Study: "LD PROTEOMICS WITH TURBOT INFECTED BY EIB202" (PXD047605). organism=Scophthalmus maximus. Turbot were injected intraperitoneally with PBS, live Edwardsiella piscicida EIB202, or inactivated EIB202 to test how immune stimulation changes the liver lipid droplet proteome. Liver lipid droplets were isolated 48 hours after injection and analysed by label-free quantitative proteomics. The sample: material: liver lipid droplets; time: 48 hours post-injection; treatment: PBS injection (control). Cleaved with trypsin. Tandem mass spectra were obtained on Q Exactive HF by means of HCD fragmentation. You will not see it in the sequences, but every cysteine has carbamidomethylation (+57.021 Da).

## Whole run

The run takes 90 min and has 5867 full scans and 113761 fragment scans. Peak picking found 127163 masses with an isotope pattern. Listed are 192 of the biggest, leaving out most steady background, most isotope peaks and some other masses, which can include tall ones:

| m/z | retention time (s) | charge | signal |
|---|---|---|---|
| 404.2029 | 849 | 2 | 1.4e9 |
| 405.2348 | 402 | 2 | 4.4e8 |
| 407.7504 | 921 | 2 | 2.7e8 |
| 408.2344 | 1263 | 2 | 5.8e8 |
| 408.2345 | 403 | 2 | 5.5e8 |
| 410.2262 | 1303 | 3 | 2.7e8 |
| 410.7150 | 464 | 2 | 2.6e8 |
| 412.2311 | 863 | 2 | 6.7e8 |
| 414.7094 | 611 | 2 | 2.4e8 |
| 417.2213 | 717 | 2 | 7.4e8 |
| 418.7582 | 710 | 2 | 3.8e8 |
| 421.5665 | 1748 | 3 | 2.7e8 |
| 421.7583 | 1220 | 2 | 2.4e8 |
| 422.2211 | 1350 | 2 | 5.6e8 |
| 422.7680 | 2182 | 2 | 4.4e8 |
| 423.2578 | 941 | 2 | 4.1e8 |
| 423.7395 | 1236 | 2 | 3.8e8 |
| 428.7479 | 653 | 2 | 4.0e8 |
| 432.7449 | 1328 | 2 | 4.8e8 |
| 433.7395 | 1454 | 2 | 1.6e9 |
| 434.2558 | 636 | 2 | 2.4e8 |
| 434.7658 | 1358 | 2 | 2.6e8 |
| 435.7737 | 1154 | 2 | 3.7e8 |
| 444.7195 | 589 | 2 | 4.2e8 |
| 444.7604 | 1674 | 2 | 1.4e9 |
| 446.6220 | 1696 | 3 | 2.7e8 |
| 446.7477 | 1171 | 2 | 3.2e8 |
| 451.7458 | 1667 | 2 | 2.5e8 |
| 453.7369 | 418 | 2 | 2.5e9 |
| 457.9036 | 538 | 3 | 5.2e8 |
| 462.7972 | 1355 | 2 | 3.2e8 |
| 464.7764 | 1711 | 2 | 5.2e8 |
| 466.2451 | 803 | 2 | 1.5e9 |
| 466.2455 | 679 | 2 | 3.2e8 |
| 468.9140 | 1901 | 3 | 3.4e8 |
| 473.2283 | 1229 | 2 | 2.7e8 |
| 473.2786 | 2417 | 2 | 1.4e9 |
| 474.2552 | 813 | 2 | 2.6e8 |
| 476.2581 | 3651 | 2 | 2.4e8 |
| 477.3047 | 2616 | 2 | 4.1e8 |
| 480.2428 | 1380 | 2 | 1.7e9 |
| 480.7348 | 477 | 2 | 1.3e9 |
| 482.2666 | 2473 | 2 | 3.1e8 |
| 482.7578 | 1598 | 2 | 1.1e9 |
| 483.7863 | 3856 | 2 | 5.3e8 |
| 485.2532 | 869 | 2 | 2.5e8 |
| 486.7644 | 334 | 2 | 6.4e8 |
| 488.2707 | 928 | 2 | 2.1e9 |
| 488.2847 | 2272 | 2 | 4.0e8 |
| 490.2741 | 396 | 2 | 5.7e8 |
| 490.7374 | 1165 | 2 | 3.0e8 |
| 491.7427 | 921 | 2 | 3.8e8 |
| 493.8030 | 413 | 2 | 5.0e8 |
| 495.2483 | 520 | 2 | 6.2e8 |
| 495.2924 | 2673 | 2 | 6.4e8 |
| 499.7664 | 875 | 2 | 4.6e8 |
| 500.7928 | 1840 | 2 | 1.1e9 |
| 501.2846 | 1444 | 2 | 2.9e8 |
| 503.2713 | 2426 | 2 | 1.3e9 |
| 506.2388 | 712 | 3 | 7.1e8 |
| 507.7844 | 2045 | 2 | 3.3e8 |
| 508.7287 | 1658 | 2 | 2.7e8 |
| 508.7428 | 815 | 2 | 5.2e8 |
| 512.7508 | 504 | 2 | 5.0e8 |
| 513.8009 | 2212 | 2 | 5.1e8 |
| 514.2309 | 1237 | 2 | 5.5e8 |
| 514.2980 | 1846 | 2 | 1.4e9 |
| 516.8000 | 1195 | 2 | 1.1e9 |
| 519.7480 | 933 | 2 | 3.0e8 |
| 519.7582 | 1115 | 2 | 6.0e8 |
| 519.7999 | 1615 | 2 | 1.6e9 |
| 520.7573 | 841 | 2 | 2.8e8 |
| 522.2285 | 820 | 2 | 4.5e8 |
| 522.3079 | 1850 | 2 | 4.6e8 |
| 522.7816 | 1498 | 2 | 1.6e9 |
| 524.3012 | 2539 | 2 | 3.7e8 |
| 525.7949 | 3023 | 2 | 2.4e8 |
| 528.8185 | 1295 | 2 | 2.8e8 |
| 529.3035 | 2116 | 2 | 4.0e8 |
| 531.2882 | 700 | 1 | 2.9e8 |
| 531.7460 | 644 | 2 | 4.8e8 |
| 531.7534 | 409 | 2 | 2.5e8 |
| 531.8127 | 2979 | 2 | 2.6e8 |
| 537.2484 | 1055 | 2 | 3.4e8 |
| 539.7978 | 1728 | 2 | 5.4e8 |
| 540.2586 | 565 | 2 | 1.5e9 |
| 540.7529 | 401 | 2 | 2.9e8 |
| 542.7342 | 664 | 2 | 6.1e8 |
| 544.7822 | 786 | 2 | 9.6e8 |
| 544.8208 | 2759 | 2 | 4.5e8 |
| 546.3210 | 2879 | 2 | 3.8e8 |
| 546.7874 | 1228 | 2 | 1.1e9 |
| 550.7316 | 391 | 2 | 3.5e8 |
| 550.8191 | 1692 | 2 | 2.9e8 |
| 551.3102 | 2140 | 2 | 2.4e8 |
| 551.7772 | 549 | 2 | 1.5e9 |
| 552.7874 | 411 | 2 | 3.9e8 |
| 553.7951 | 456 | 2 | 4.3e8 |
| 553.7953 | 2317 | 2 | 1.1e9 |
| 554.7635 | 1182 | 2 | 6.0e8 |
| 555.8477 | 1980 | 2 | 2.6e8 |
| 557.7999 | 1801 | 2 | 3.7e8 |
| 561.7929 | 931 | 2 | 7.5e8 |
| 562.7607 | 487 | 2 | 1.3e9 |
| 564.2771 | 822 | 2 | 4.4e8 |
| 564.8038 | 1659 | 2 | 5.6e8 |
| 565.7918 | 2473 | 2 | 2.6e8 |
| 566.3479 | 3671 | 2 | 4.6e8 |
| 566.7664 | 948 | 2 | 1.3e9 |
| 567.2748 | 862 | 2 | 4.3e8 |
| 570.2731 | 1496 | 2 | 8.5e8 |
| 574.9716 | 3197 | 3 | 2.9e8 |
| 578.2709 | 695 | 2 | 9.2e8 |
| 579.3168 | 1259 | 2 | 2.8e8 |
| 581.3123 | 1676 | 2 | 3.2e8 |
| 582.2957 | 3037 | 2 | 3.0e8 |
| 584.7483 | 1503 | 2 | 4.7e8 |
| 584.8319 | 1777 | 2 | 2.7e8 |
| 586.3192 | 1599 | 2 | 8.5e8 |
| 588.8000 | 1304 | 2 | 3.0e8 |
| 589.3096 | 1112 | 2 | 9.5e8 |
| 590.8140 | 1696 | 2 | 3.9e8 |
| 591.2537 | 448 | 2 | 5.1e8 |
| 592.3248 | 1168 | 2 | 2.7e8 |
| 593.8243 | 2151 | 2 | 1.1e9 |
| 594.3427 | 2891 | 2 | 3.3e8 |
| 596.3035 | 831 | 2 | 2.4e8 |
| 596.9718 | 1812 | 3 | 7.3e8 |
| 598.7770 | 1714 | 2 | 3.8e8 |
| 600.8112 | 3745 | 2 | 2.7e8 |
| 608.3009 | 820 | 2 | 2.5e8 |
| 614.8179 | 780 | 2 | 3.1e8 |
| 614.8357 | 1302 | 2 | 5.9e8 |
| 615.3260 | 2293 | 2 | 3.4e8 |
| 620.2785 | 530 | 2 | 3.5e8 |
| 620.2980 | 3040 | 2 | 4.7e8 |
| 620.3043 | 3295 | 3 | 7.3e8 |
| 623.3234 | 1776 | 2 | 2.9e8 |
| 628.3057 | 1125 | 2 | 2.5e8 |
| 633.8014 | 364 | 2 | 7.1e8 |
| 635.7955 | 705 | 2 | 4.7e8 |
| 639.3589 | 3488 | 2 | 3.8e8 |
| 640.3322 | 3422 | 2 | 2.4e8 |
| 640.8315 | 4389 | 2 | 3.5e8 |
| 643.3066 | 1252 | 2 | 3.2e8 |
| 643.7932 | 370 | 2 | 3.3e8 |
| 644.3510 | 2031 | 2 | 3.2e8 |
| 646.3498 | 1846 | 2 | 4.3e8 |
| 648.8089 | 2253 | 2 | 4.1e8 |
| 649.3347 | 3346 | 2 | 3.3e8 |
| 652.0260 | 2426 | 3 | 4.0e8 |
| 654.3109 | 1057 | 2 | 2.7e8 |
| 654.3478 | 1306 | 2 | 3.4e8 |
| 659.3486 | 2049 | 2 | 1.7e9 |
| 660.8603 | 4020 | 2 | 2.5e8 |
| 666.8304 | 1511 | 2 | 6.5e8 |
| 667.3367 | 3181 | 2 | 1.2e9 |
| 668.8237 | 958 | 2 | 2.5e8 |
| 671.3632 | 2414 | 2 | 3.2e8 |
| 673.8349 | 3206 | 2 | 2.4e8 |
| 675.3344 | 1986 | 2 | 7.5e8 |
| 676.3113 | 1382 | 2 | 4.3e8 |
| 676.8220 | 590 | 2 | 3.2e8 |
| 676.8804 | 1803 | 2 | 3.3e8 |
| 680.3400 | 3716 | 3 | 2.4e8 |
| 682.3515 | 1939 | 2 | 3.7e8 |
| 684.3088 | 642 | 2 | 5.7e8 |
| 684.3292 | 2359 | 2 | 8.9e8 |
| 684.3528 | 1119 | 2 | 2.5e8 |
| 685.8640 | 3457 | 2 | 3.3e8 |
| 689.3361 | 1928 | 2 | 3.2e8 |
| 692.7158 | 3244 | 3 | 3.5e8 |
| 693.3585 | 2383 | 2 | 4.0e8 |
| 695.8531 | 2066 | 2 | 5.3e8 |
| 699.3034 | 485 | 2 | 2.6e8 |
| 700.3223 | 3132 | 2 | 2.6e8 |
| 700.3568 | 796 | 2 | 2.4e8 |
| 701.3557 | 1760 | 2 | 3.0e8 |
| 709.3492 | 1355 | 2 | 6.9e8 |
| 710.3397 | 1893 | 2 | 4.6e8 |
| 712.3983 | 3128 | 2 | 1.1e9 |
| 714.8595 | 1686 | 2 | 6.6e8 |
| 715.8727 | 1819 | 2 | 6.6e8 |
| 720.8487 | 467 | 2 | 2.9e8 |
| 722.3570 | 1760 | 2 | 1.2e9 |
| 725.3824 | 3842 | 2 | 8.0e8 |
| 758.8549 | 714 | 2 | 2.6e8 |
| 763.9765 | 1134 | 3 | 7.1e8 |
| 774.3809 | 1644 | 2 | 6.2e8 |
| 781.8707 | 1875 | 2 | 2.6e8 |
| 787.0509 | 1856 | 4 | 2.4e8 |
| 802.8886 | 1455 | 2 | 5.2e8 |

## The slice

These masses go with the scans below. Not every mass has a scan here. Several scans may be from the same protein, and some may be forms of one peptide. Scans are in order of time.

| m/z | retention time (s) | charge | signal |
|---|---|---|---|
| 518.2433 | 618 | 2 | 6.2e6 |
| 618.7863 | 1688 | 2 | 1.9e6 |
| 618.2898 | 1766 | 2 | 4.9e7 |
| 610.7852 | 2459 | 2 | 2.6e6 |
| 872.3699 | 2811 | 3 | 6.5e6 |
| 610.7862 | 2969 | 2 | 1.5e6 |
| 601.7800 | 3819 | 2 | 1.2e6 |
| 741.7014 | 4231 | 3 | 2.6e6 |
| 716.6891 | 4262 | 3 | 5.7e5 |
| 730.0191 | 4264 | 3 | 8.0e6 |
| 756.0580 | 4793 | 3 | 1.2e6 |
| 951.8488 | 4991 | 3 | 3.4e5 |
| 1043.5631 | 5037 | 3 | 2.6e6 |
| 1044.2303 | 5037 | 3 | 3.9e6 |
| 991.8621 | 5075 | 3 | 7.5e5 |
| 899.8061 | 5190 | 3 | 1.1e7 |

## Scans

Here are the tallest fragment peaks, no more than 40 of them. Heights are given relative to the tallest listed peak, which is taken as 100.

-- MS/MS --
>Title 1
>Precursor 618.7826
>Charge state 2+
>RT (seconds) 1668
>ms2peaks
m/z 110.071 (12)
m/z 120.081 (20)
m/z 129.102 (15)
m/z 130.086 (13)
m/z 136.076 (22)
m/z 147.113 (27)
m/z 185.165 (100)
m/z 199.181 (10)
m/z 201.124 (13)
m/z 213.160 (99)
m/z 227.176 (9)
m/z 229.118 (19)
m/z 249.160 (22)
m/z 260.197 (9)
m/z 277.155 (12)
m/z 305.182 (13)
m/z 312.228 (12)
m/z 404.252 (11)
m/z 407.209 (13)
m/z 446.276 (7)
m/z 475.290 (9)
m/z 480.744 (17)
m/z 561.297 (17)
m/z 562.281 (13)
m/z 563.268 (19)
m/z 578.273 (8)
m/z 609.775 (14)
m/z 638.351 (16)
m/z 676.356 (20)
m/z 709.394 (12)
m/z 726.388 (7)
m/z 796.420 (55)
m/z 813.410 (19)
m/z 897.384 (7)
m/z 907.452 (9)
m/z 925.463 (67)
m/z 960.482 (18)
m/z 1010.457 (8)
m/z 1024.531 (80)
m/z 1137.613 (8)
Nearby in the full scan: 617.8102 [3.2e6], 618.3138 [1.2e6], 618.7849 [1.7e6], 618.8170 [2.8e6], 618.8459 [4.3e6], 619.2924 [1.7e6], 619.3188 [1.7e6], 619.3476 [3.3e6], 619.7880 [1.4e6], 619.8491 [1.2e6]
ID: QADDM(+15.99)VN(+0.98)WLK (prob. 75%)
Marked peaks: 147.11 -> y1, 561.30 -> y4, 129.10 -> y1-H2O, 609.78 -> prec-H2O²⁺, 130.09 -> y1-NH3, 260.20 -> y2, 446.28 -> y3

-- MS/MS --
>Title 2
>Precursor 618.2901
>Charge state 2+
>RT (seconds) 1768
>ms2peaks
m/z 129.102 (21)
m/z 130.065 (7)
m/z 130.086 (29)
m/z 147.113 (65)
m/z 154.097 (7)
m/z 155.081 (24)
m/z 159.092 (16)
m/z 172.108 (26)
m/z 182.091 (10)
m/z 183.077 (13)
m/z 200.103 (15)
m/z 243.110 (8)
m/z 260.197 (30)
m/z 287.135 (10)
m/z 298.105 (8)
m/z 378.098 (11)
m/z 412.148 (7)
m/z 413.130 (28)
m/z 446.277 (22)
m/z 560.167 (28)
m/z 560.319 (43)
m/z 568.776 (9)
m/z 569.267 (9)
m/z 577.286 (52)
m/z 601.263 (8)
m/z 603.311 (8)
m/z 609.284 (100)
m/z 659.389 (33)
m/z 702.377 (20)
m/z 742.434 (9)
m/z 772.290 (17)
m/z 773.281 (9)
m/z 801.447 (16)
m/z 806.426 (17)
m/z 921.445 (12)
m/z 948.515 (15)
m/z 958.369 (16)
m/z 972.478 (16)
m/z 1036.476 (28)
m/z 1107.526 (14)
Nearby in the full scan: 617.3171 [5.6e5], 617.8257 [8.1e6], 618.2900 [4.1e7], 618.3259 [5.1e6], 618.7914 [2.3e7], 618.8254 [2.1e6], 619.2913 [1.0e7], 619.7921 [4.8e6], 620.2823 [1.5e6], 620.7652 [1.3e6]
ID: QADDM(+15.99)VNWLK (prob. 99%)
Marked peaks: 609.28 -> prec-H2O²⁺, 147.11 -> y1, 560.32 -> y4, 659.39 -> y5, 260.20 -> y2, 130.09 -> y1-NH3, 1036.48 -> y8, 413.13 -> b4-NH3, 560.17 -> b5-NH3, 172.11 -> a2, 446.28 -> y3, 129.10 -> y1-H2O, 806.43 -> y6, 772.29 -> b7-H2O, 159.09 -> Imm-W, 972.48 -> y8-CH4SO, 958.37 -> b8-H2O, 200.10 -> b2, 1107.53 -> y9, 183.08 -> b2-NH3, 921.45 -> y7, 378.10 -> int. DDM(+15.99), 182.09 -> b2-H2O, 287.14 -> a3, 773.28 -> b7-NH3, 298.11 -> b3-NH3, 412.15 -> b4-H2O

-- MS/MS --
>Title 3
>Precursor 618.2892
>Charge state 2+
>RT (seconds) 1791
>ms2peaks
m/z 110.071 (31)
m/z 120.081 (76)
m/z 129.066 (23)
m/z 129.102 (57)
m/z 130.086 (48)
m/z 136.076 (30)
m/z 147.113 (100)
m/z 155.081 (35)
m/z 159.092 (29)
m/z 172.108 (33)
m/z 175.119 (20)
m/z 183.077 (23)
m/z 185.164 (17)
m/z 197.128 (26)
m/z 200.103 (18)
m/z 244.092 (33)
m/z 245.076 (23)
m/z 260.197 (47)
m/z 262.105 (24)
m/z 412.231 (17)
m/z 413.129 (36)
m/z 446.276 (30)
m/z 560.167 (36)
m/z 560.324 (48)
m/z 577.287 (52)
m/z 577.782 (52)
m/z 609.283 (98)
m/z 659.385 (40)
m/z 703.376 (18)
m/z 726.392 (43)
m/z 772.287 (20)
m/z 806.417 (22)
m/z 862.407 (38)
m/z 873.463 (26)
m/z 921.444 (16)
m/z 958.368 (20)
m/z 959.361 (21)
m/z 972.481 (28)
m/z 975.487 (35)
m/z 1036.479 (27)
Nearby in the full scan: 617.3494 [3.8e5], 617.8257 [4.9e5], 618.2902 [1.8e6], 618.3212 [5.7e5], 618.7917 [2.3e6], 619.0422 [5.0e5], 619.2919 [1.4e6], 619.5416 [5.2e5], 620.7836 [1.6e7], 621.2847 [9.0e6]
Same precursor as scan 2 and at about the same time. Recurring here: scan 2's y1, y2, y3, y4, y5, y6, y7 and y8.
ID: QADDM(+15.99)VNWLK (prob. 99%)
Marked peaks: 147.11 -> y1, 609.28 -> prec-H2O²⁺, 129.10 -> y1-H2O, 130.09 -> y1-NH3, 560.32 -> y4, 260.20 -> y2, 659.39 -> y5, 560.17 -> b5-NH3, 413.13 -> b4-NH3, 172.11 -> a2, 446.28 -> y3, 159.09 -> Imm-W, 972.48 -> y8-CH4SO, 1036.48 -> y8, 183.08 -> b2-NH3, 806.42 -> y6, 959.36 -> b8-NH3, 958.37 -> b8-H2O, 772.29 -> b7-H2O, 200.10 -> b2, 921.44 -> y7

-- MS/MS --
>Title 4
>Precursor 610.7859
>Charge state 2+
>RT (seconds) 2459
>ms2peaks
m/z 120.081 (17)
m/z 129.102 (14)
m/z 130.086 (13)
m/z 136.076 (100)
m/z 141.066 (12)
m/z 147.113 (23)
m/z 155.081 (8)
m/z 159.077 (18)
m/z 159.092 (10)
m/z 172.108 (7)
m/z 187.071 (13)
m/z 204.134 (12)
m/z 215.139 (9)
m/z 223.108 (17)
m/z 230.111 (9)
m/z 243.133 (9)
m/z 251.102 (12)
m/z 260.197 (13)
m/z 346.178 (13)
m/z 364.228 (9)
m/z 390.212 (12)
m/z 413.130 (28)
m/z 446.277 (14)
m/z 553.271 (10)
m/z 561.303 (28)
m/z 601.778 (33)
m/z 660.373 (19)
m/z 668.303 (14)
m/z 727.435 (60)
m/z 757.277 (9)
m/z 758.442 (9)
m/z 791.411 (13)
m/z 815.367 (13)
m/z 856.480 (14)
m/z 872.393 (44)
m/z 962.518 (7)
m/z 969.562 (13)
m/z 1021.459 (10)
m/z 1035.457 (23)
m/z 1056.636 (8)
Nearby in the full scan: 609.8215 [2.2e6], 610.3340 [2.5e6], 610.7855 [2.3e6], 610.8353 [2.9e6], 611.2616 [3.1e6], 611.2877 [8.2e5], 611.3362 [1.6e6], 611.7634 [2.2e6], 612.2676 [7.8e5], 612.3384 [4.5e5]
Relative to scan 3, the neutral mass is about 15.01 Da lighter. Recurring here: scan 3's y1, y2 and y3. Moved by the same mass: that scan's y6 to 791.41, y8 to 1021.46.
ID: QADDMVN(+0.98)WLK (prob. 99%)
Marked peaks: 601.78 -> prec-H2O²⁺, 413.13 -> b4-NH3, 561.30 -> y4, 147.11 -> y1, 660.37 -> y5, 446.28 -> y3, 129.10 -> y1-H2O, 130.09 -> y1-NH3, 791.41 -> y6, 260.20 -> y2, 159.09 -> Imm-W, 1021.46 -> y8, 757.28 -> b7-H2O, 172.11 -> a2

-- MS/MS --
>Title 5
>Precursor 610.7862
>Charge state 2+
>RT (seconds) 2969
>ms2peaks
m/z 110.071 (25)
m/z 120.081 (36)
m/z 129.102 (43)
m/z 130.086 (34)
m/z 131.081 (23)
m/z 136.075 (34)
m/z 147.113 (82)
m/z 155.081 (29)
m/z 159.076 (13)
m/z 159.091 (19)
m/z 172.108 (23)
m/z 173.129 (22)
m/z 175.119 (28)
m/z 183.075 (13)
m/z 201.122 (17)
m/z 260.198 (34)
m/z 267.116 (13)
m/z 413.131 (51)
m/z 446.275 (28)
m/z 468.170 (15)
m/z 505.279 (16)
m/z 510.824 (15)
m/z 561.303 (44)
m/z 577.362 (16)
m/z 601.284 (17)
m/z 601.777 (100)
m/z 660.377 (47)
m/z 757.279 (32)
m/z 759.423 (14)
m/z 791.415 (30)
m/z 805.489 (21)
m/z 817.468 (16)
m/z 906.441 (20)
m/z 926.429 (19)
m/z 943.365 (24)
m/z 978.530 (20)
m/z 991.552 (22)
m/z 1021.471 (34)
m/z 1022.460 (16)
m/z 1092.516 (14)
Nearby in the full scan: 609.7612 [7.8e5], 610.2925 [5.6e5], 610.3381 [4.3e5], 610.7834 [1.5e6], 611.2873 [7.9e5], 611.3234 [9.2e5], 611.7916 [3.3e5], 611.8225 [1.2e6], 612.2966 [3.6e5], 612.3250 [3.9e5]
Same precursor as scan 4, but 8 min later. Recurring here: scan 4's y1, y2, y3, y4, y5, y6 and y8.
ID: QADDMVN(+0.98)WLK (prob. 99%)
Marked peaks: 601.78 -> prec-H2O²⁺, 147.11 -> y1, 413.13 -> b4-NH3, 660.38 -> y5, 561.30 -> y4, 129.10 -> y1-H2O, 1021.47 -> y8, 130.09 -> y1-NH3, 260.20 -> y2, 757.28 -> b7-H2O, 791.42 -> y6, 446.28 -> y3, 943.37 -> b8-H2O, 172.11 -> a2, 906.44 -> y7, 159.09 -> Imm-W, 1092.52 -> y9, 183.08 -> b2-NH3

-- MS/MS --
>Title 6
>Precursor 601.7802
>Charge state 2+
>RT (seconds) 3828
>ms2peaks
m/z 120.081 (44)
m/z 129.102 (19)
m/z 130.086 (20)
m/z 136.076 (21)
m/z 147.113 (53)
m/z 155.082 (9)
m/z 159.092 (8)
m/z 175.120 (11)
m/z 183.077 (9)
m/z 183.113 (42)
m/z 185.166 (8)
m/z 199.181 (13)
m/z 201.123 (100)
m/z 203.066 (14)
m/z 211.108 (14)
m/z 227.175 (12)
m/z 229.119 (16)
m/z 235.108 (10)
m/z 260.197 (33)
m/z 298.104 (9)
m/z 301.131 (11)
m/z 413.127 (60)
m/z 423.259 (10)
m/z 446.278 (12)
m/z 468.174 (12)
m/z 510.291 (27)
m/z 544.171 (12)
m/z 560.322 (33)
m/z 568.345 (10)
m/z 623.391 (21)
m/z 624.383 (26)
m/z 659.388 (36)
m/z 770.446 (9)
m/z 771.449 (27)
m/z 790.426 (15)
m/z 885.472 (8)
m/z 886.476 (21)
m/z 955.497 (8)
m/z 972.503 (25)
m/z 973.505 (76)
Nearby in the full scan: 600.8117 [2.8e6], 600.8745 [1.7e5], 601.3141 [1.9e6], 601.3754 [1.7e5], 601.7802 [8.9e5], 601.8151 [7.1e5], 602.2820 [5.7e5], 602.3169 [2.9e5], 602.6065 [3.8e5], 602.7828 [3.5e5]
Relative to scan 4, the neutral mass is about 18.01 Da lighter. Recurring here: scan 4's y1, y2 and y3.
ID: (-17.03)-QADDMVNWLK (prob. 99%)
Marked peaks: 413.13 -> b4, 147.11 -> y1, 659.39 -> y5, 560.32 -> y4, 260.20 -> y2, 130.09 -> y1-NH3, 129.10 -> y1-H2O, 790.43 -> y6, 544.17 -> b5, 446.28 -> y3, 183.08 -> b2, 155.08 -> a2, 298.10 -> b3, 159.09 -> Imm-W
Likely interfering peptide: EVSDFLSYLK, 2+, precursor 600.81. Ions: 229.12 -> b2, 423.26 -> y3, 510.29 -> y4, 770.45 -> y6, 885.47 -> y7, 972.50 -> y8

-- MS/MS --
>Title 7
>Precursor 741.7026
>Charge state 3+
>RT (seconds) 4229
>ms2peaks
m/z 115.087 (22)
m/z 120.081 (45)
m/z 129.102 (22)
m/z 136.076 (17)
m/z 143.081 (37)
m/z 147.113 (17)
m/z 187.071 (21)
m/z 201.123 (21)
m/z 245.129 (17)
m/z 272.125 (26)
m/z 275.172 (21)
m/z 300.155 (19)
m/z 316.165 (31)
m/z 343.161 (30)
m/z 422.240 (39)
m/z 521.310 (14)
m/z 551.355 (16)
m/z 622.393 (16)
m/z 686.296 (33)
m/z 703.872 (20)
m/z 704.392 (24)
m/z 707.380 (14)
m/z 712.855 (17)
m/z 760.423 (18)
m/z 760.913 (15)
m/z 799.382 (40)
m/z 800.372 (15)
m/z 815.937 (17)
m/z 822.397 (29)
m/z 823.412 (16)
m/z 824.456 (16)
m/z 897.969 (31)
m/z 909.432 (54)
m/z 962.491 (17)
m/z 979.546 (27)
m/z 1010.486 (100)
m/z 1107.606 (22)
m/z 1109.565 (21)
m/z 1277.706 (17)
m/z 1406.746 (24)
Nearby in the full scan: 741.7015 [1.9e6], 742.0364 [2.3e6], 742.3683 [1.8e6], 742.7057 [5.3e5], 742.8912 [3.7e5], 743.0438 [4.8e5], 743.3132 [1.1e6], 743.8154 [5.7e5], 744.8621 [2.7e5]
ID: no peptide assigned

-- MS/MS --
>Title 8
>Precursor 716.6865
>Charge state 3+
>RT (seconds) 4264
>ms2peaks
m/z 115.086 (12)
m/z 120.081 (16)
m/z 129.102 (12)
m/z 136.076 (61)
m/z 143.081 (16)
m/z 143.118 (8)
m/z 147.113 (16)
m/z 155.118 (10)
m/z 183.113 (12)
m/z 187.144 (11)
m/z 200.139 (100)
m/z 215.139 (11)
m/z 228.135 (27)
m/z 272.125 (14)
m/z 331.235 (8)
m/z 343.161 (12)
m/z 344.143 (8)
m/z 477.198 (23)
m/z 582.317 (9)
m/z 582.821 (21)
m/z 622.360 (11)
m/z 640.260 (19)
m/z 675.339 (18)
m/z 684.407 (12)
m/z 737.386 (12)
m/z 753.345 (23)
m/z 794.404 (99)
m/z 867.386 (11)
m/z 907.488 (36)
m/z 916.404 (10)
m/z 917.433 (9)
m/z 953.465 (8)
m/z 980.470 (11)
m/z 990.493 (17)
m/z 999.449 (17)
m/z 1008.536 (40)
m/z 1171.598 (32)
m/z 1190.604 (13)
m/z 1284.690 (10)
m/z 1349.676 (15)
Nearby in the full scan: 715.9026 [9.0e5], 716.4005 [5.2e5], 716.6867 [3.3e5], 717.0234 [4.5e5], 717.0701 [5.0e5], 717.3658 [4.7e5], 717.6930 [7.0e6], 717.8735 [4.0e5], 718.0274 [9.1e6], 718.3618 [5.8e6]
ID: AAEAIDDIPFAVT(-18.01)SDDAVFAK (prob. 15%); or AAEAIDDIPFAVTS(-18.01)DDAVFAK (prob. 5%); or AAEAIDDIPFAVTSDD(-18.01)AVFAK (prob. 5%); or AAEAIDDIPFAVTSD(-18.01)DAVFAK (prob. 5%)
Marked peaks under the best match: 200.14 -> y2-H2O, 675.34 -> y13²⁺, 143.08 -> b2, 120.08 -> Imm-F, 147.11 -> y1, 1349.68 -> y13, 272.13 -> b3, 129.10 -> y1-H2O, 115.09 -> a2, 343.16 -> b4, 183.11 -> y3²⁺, 917.43 -> y9-H2O

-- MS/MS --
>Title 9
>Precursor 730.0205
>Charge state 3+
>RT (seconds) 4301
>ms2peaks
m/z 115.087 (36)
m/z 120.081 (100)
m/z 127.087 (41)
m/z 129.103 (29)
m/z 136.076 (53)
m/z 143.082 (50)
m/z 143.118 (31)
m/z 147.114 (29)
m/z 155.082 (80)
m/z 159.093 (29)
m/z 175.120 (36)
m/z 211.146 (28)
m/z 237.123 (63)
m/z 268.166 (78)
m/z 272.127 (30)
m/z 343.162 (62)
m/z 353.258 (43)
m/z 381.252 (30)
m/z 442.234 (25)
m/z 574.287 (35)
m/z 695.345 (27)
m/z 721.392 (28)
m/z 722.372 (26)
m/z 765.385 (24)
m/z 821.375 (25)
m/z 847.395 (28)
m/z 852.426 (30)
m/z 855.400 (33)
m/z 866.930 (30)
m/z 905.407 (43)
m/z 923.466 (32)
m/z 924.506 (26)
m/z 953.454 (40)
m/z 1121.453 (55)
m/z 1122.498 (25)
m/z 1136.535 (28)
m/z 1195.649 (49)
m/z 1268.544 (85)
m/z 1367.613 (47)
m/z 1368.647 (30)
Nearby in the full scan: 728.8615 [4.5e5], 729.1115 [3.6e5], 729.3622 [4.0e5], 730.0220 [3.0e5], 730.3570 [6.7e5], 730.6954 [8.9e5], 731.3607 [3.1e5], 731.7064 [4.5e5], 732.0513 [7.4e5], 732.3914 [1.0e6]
ID: AAEAIDDIPFAVTSDDAVFAK, carrying a sodium ion in place of a proton (+21.982 Da) at an undetermined site (prob. 90%)
Marked peaks: 120.08 -> Imm-F, 268.17 -> y5²⁺, 343.16 -> b4, 143.08 -> b2, 953.45 -> y9, 115.09 -> a2, 923.47 -> y17²⁺, 852.43 -> y8, 272.13 -> b3, 866.93 -> y16²⁺, 129.10 -> y1-H2O, 147.11 -> y1, 1136.54 -> b11, 821.38 -> b8, 765.39 -> y7

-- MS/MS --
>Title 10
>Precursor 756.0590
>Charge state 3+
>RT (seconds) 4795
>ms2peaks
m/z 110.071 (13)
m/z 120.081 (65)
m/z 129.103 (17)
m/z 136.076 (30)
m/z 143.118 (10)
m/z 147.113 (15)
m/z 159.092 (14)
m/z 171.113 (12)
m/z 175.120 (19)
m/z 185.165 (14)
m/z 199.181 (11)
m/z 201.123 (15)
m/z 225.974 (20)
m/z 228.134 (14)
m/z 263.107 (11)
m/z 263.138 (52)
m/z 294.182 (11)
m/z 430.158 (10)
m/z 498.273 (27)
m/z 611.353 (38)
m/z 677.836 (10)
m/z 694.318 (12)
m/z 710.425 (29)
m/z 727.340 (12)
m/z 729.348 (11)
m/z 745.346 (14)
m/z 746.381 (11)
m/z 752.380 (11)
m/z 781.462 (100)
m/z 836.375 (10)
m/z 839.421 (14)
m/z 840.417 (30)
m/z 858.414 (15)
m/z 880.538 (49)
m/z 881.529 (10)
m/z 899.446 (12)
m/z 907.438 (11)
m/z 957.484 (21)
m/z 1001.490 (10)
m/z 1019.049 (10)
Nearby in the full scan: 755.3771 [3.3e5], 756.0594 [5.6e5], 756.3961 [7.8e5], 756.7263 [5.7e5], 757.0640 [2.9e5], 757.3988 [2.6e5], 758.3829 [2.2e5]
ID: AGVTEAESLVADNEVAVIGFFK (prob. 99%)
Marked peaks: 781.46 -> y7, 120.08 -> Imm-F, 880.54 -> y8, 611.35 -> y5, 840.42 -> b9-H2O, 710.43 -> y6, 498.27 -> y4, 957.48 -> b10, 129.10 -> y1-H2O, 147.11 -> y1, 858.41 -> b9, 201.12 -> int. VT, 745.35 -> b8, 228.13 -> b3, 171.11 -> int. VA, 294.18 -> y2, 143.12 -> int. VA-CO, 430.16 -> int. ADNE

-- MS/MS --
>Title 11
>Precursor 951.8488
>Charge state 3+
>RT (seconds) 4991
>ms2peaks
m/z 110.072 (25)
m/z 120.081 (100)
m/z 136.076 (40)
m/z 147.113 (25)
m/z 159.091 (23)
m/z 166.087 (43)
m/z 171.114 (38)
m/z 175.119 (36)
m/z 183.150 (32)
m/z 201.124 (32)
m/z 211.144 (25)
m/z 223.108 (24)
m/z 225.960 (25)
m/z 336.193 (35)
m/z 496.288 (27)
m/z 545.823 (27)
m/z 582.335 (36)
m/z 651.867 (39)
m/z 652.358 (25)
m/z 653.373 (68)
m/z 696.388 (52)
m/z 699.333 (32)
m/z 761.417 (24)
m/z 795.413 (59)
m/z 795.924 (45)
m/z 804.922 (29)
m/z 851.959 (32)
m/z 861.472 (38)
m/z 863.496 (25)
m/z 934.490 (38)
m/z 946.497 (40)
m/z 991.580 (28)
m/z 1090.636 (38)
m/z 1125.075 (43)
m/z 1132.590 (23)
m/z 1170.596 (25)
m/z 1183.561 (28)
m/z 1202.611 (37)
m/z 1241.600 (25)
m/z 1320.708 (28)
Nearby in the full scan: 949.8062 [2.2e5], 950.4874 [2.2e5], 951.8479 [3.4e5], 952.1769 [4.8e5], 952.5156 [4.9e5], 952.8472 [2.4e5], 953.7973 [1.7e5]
ID: RTGPAVAPLAGVTEAESLVADNEVAVIGF (prob. 90%)
Marked peaks: 120.08 -> Imm-F, 653.37 -> b7, 795.41 -> b17-H2O²⁺, 696.39 -> b15²⁺, 1125.08 -> b23²⁺, 166.09 -> y1, 651.87 -> b14-H2O²⁺, 171.11 -> int. AV, 1090.64 -> b12, 582.34 -> b6, 336.19 -> y3, 201.12 -> int. VT, 851.96 -> b18-H2O²⁺, 183.15 -> int. PL-CO, 991.58 -> b11, 496.29 -> b11²⁺, 545.82 -> b12²⁺, 211.14 -> int. PL, 652.36 -> b14-NH3²⁺, 223.11 -> y2

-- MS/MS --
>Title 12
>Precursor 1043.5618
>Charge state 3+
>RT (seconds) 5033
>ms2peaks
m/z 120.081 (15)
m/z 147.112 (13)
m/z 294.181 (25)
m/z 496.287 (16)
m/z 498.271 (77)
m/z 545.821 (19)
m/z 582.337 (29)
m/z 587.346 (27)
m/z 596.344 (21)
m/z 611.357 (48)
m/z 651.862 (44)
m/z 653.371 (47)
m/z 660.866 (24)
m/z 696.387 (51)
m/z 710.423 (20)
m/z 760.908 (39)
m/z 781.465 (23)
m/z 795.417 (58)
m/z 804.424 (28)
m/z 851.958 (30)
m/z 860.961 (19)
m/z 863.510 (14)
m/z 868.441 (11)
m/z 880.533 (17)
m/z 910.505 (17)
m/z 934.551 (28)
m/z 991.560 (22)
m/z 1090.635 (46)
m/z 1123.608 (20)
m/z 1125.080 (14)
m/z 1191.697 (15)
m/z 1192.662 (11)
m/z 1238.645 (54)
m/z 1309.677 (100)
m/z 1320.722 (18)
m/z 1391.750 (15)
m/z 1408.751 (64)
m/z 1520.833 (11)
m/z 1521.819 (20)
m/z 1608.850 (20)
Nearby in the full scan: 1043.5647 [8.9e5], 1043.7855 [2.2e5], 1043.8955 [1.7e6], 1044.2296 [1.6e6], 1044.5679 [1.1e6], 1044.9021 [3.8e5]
Relative to scan 11, the neutral mass is about 275.14 Da heavier. The peaks in common include scan 11's b6, b7, b11, b11²⁺, b12, b12²⁺, b15²⁺ and b23²⁺.
ID: RTGPAVAPLAGVTEAESLVADNEVAVIGFFK (prob. 99%)
Marked peaks: 1309.68 -> y12, 498.27 -> y4, 1408.75 -> y13, 795.42 -> b17-H2O²⁺, 1238.65 -> y11, 696.39 -> b15²⁺, 611.36 -> y5, 653.37 -> b7, 1090.64 -> b12, 651.86 -> b14-H2O²⁺, 760.91 -> b16²⁺, 851.96 -> b18-H2O²⁺, 582.34 -> b6, 804.42 -> b17²⁺, 934.55 -> b10, 587.35 -> b13-H2O²⁺, 294.18 -> y2, 660.87 -> b14²⁺, 781.47 -> y7, 991.56 -> b11, 596.34 -> b13²⁺, 1608.85 -> y15, 710.42 -> y6, 1521.82 -> y14, 1123.61 -> y10, 545.82 -> b12²⁺, 860.96 -> b18²⁺, 1320.72 -> b14, 910.51 -> b19²⁺, 880.53 -> y8, 496.29 -> b11²⁺, 120.08 -> Imm-F, 1391.75 -> b15, 1191.70 -> b13, 863.51 -> b9, 1125.08 -> b23²⁺, 147.11 -> y1

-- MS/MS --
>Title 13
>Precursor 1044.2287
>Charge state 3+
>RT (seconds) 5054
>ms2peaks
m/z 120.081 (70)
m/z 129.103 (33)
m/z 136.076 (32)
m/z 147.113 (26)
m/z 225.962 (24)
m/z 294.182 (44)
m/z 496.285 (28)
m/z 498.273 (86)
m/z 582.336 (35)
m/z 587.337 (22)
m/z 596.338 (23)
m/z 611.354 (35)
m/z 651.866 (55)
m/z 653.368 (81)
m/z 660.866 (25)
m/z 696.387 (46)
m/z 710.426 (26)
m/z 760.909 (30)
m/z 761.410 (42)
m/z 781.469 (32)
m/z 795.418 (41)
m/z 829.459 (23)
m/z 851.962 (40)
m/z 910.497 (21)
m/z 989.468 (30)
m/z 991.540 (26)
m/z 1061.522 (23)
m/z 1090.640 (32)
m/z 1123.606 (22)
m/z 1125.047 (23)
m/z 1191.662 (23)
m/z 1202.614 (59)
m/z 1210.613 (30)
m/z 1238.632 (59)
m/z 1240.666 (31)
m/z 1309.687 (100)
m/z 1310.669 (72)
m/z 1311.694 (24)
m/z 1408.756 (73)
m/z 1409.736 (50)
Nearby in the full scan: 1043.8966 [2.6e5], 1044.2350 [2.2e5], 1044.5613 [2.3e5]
ID: RTGPAVAPLAGVTEAESLVADNEVAVIGFFK picked at isotope +2 (prob. 98%)
Marked peaks: 1309.69 -> y12, 498.27 -> y4, 653.37 -> b7, 1408.76 -> y13, 120.08 -> Imm-F, 1238.63 -> y11, 651.87 -> b14-H2O²⁺, 1409.74 -> b29-NH3²⁺, 696.39 -> b15²⁺, 294.18 -> y2, 761.41 -> y14²⁺, 795.42 -> b17-H2O²⁺, 851.96 -> b18-H2O²⁺, 611.35 -> y5, 582.34 -> b6, 129.10 -> y1-H2O, 1090.64 -> b12, 781.47 -> y7, 760.91 -> b16²⁺, 496.29 -> b11²⁺, 147.11 -> y1, 710.43 -> y6, 660.87 -> b14²⁺, 596.34 -> b13²⁺, 1191.66 -> b13, 587.34 -> b13-H2O²⁺, 1123.61 -> y10, 910.50 -> b19²⁺

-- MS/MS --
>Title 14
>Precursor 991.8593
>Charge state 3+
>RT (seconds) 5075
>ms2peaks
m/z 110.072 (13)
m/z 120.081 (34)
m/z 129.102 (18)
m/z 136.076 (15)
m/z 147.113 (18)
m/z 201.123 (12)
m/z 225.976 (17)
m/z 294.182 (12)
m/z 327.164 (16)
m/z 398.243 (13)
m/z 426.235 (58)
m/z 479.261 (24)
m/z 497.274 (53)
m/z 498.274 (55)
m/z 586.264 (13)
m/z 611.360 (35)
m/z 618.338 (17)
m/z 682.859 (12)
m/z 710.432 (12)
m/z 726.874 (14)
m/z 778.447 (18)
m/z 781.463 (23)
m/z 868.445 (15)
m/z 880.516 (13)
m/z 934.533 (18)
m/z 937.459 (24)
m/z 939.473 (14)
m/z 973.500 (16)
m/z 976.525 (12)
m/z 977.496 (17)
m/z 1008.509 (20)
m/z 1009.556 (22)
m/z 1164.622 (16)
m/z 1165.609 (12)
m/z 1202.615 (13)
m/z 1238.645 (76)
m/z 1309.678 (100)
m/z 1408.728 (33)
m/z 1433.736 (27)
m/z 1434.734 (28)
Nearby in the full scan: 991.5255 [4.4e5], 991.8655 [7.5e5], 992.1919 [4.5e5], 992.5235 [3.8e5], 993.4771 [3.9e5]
ID: TGPAVAPLAGVTEAESLVADNEVAVIGFFK picked at isotope +1 (prob. 99%)
Marked peaks: 1309.68 -> y12, 1238.65 -> y11, 426.24 -> b5, 498.27 -> y4, 497.27 -> b6, 611.36 -> y5, 120.08 -> Imm-F, 1408.73 -> y13, 1434.73 -> b16-H2O 13C, 1433.74 -> b16-H2O, 479.26 -> b6-H2O, 781.46 -> y7, 1009.56 -> y9, 147.11 -> y1, 934.53 -> b11, 778.45 -> b9, 129.10 -> y1-H2O, 1164.62 -> b13, 327.16 -> b4, 398.24 -> a5, 880.52 -> y8, 294.18 -> y2, 710.43 -> y6, 201.12 -> int. VT

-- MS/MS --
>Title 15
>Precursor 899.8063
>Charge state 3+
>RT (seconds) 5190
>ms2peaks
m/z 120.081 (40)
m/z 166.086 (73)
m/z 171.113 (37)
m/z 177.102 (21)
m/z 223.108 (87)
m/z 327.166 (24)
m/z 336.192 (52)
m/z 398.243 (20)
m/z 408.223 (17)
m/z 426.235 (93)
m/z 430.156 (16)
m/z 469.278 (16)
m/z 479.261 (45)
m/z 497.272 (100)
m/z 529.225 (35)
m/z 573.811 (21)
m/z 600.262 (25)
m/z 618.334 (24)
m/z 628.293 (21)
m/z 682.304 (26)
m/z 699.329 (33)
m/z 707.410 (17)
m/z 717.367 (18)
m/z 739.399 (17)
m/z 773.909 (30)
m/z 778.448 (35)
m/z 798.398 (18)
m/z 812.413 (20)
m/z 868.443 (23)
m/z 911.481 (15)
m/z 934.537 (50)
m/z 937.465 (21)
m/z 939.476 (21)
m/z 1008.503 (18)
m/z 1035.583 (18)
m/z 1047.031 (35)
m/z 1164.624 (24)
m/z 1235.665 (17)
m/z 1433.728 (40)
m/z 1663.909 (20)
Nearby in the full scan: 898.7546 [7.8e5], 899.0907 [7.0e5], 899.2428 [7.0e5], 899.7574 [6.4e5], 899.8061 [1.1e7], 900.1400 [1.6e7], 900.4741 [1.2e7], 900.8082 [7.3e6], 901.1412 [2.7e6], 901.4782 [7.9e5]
Against scan 11, the neutral mass is about 156.13 Da lighter. The peaks in common include scan 11's y1, y2 and y3.
ID: TGPAVAPLAGVTEAESLVADNEVAVIGF (prob. 90%)
Marked peaks: 497.27 -> b6, 426.24 -> b5, 223.11 -> y2, 166.09 -> y1, 336.19 -> y3, 934.54 -> b11, 479.26 -> b6-H2O, 1433.73 -> b16-H2O, 120.08 -> Imm-F, 171.11 -> int. AV, 778.45 -> b9, 1164.62 -> b13, 327.17 -> b4, 1035.58 -> b12, 707.41 -> b8, 1235.67 -> b14, 408.22 -> b5-H2O, 469.28 -> a6, 430.16 -> int. ADNE

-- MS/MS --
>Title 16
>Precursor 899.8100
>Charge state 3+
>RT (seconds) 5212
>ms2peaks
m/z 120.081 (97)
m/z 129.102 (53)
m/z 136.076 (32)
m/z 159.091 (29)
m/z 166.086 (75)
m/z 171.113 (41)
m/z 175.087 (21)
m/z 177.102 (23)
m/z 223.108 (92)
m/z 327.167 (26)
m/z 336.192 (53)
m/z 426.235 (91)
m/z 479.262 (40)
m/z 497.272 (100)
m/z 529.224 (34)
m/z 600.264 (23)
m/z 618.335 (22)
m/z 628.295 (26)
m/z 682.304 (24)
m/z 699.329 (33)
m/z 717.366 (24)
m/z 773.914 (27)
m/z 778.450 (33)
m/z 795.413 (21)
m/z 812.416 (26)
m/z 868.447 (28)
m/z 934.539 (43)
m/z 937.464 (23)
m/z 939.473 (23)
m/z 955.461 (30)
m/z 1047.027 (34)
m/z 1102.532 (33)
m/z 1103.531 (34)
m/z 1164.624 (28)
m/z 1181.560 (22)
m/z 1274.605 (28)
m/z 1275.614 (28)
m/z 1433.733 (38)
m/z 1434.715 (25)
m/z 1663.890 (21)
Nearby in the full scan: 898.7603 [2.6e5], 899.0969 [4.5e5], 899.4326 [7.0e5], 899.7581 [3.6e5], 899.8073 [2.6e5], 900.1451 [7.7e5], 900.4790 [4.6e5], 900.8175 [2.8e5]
The same precursor as scan 15 and at about the same time. Recurring here: that scan's b5, b6, b9, b11, b13, y1, y2 and y3.
ID: TGPAVAPLAGVTEAESLVADNEVAVIGF (prob. 90%)
Marked peaks: 497.27 -> b6, 120.08 -> Imm-F, 223.11 -> y2, 426.24 -> b5, 166.09 -> y1, 336.19 -> y3, 934.54 -> b11, 171.11 -> int. AV, 479.26 -> b6-H2O, 1433.73 -> b16-H2O, 778.45 -> b9, 1164.62 -> b13, 327.17 -> b4, 1663.89 -> b18

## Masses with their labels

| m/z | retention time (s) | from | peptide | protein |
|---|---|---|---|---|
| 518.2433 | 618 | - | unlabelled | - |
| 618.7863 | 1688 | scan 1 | QADDM(+15.99)VN(+0.98)WLK (uncertain) | Protein disulfide-isomerase (A0A6A4T1H6), if the peptide is right |
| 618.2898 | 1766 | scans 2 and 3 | QADDM(+15.99)VNWLK | Protein disulfide-isomerase (A0A6A4T1H6) |
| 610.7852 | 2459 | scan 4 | QADDMVN(+0.98)WLK | Protein disulfide-isomerase (A0A6A4T1H6) |
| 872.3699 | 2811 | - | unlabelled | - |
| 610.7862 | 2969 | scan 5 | QADDMVN(+0.98)WLK | Protein disulfide-isomerase (A0A6A4T1H6) |
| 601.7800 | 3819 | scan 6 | (-17.03)-QADDMVNWLK | Protein disulfide-isomerase (A0A6A4T1H6) |
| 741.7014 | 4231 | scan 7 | unlabelled | - |
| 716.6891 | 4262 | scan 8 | AAEAIDDIPFAVT(-18.01)SDDAVFAK (only a guess) | Protein disulfide-isomerase (A0A6A4T1H6), if the peptide is right |
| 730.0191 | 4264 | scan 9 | AAEAIDDIPFAVTSDDAVFAK with a sodium ion in place of a proton (+21.982 Da); the site is not settled | Protein disulfide-isomerase (A0A6A4T1H6) |
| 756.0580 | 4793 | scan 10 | AGVTEAESLVADNEVAVIGFFK | Protein disulfide-isomerase (A0A6A4T1H6) |
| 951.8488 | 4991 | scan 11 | RTGPAVAPLAGVTEAESLVADNEVAVIGF | Protein disulfide-isomerase (A0A6A4T1H6) |
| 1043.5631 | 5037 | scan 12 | RTGPAVAPLAGVTEAESLVADNEVAVIGFFK | Protein disulfide-isomerase (A0A6A4T1H6) |
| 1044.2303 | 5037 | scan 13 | RTGPAVAPLAGVTEAESLVADNEVAVIGFFK picked at isotope +2 | Protein disulfide-isomerase (A0A6A4T1H6) |
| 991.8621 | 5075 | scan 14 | TGPAVAPLAGVTEAESLVADNEVAVIGFFK picked at isotope +1 | Protein disulfide-isomerase (A0A6A4T1H6) |
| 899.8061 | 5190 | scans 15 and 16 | TGPAVAPLAGVTEAESLVADNEVAVIGF | Protein disulfide-isomerase (A0A6A4T1H6) |

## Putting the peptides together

- Scans 2, 3, 4, 5, 6, 9, 10, 11, 12, 13, 14, 15 and 16: 7 peptides of Protein disulfide-isomerase (F2P81_010754, A0A6A4T1H6). These scans cover residues 119-128, 130-160 and 173-193 of its 693 residues. Scans 1 and 8 may belong here too.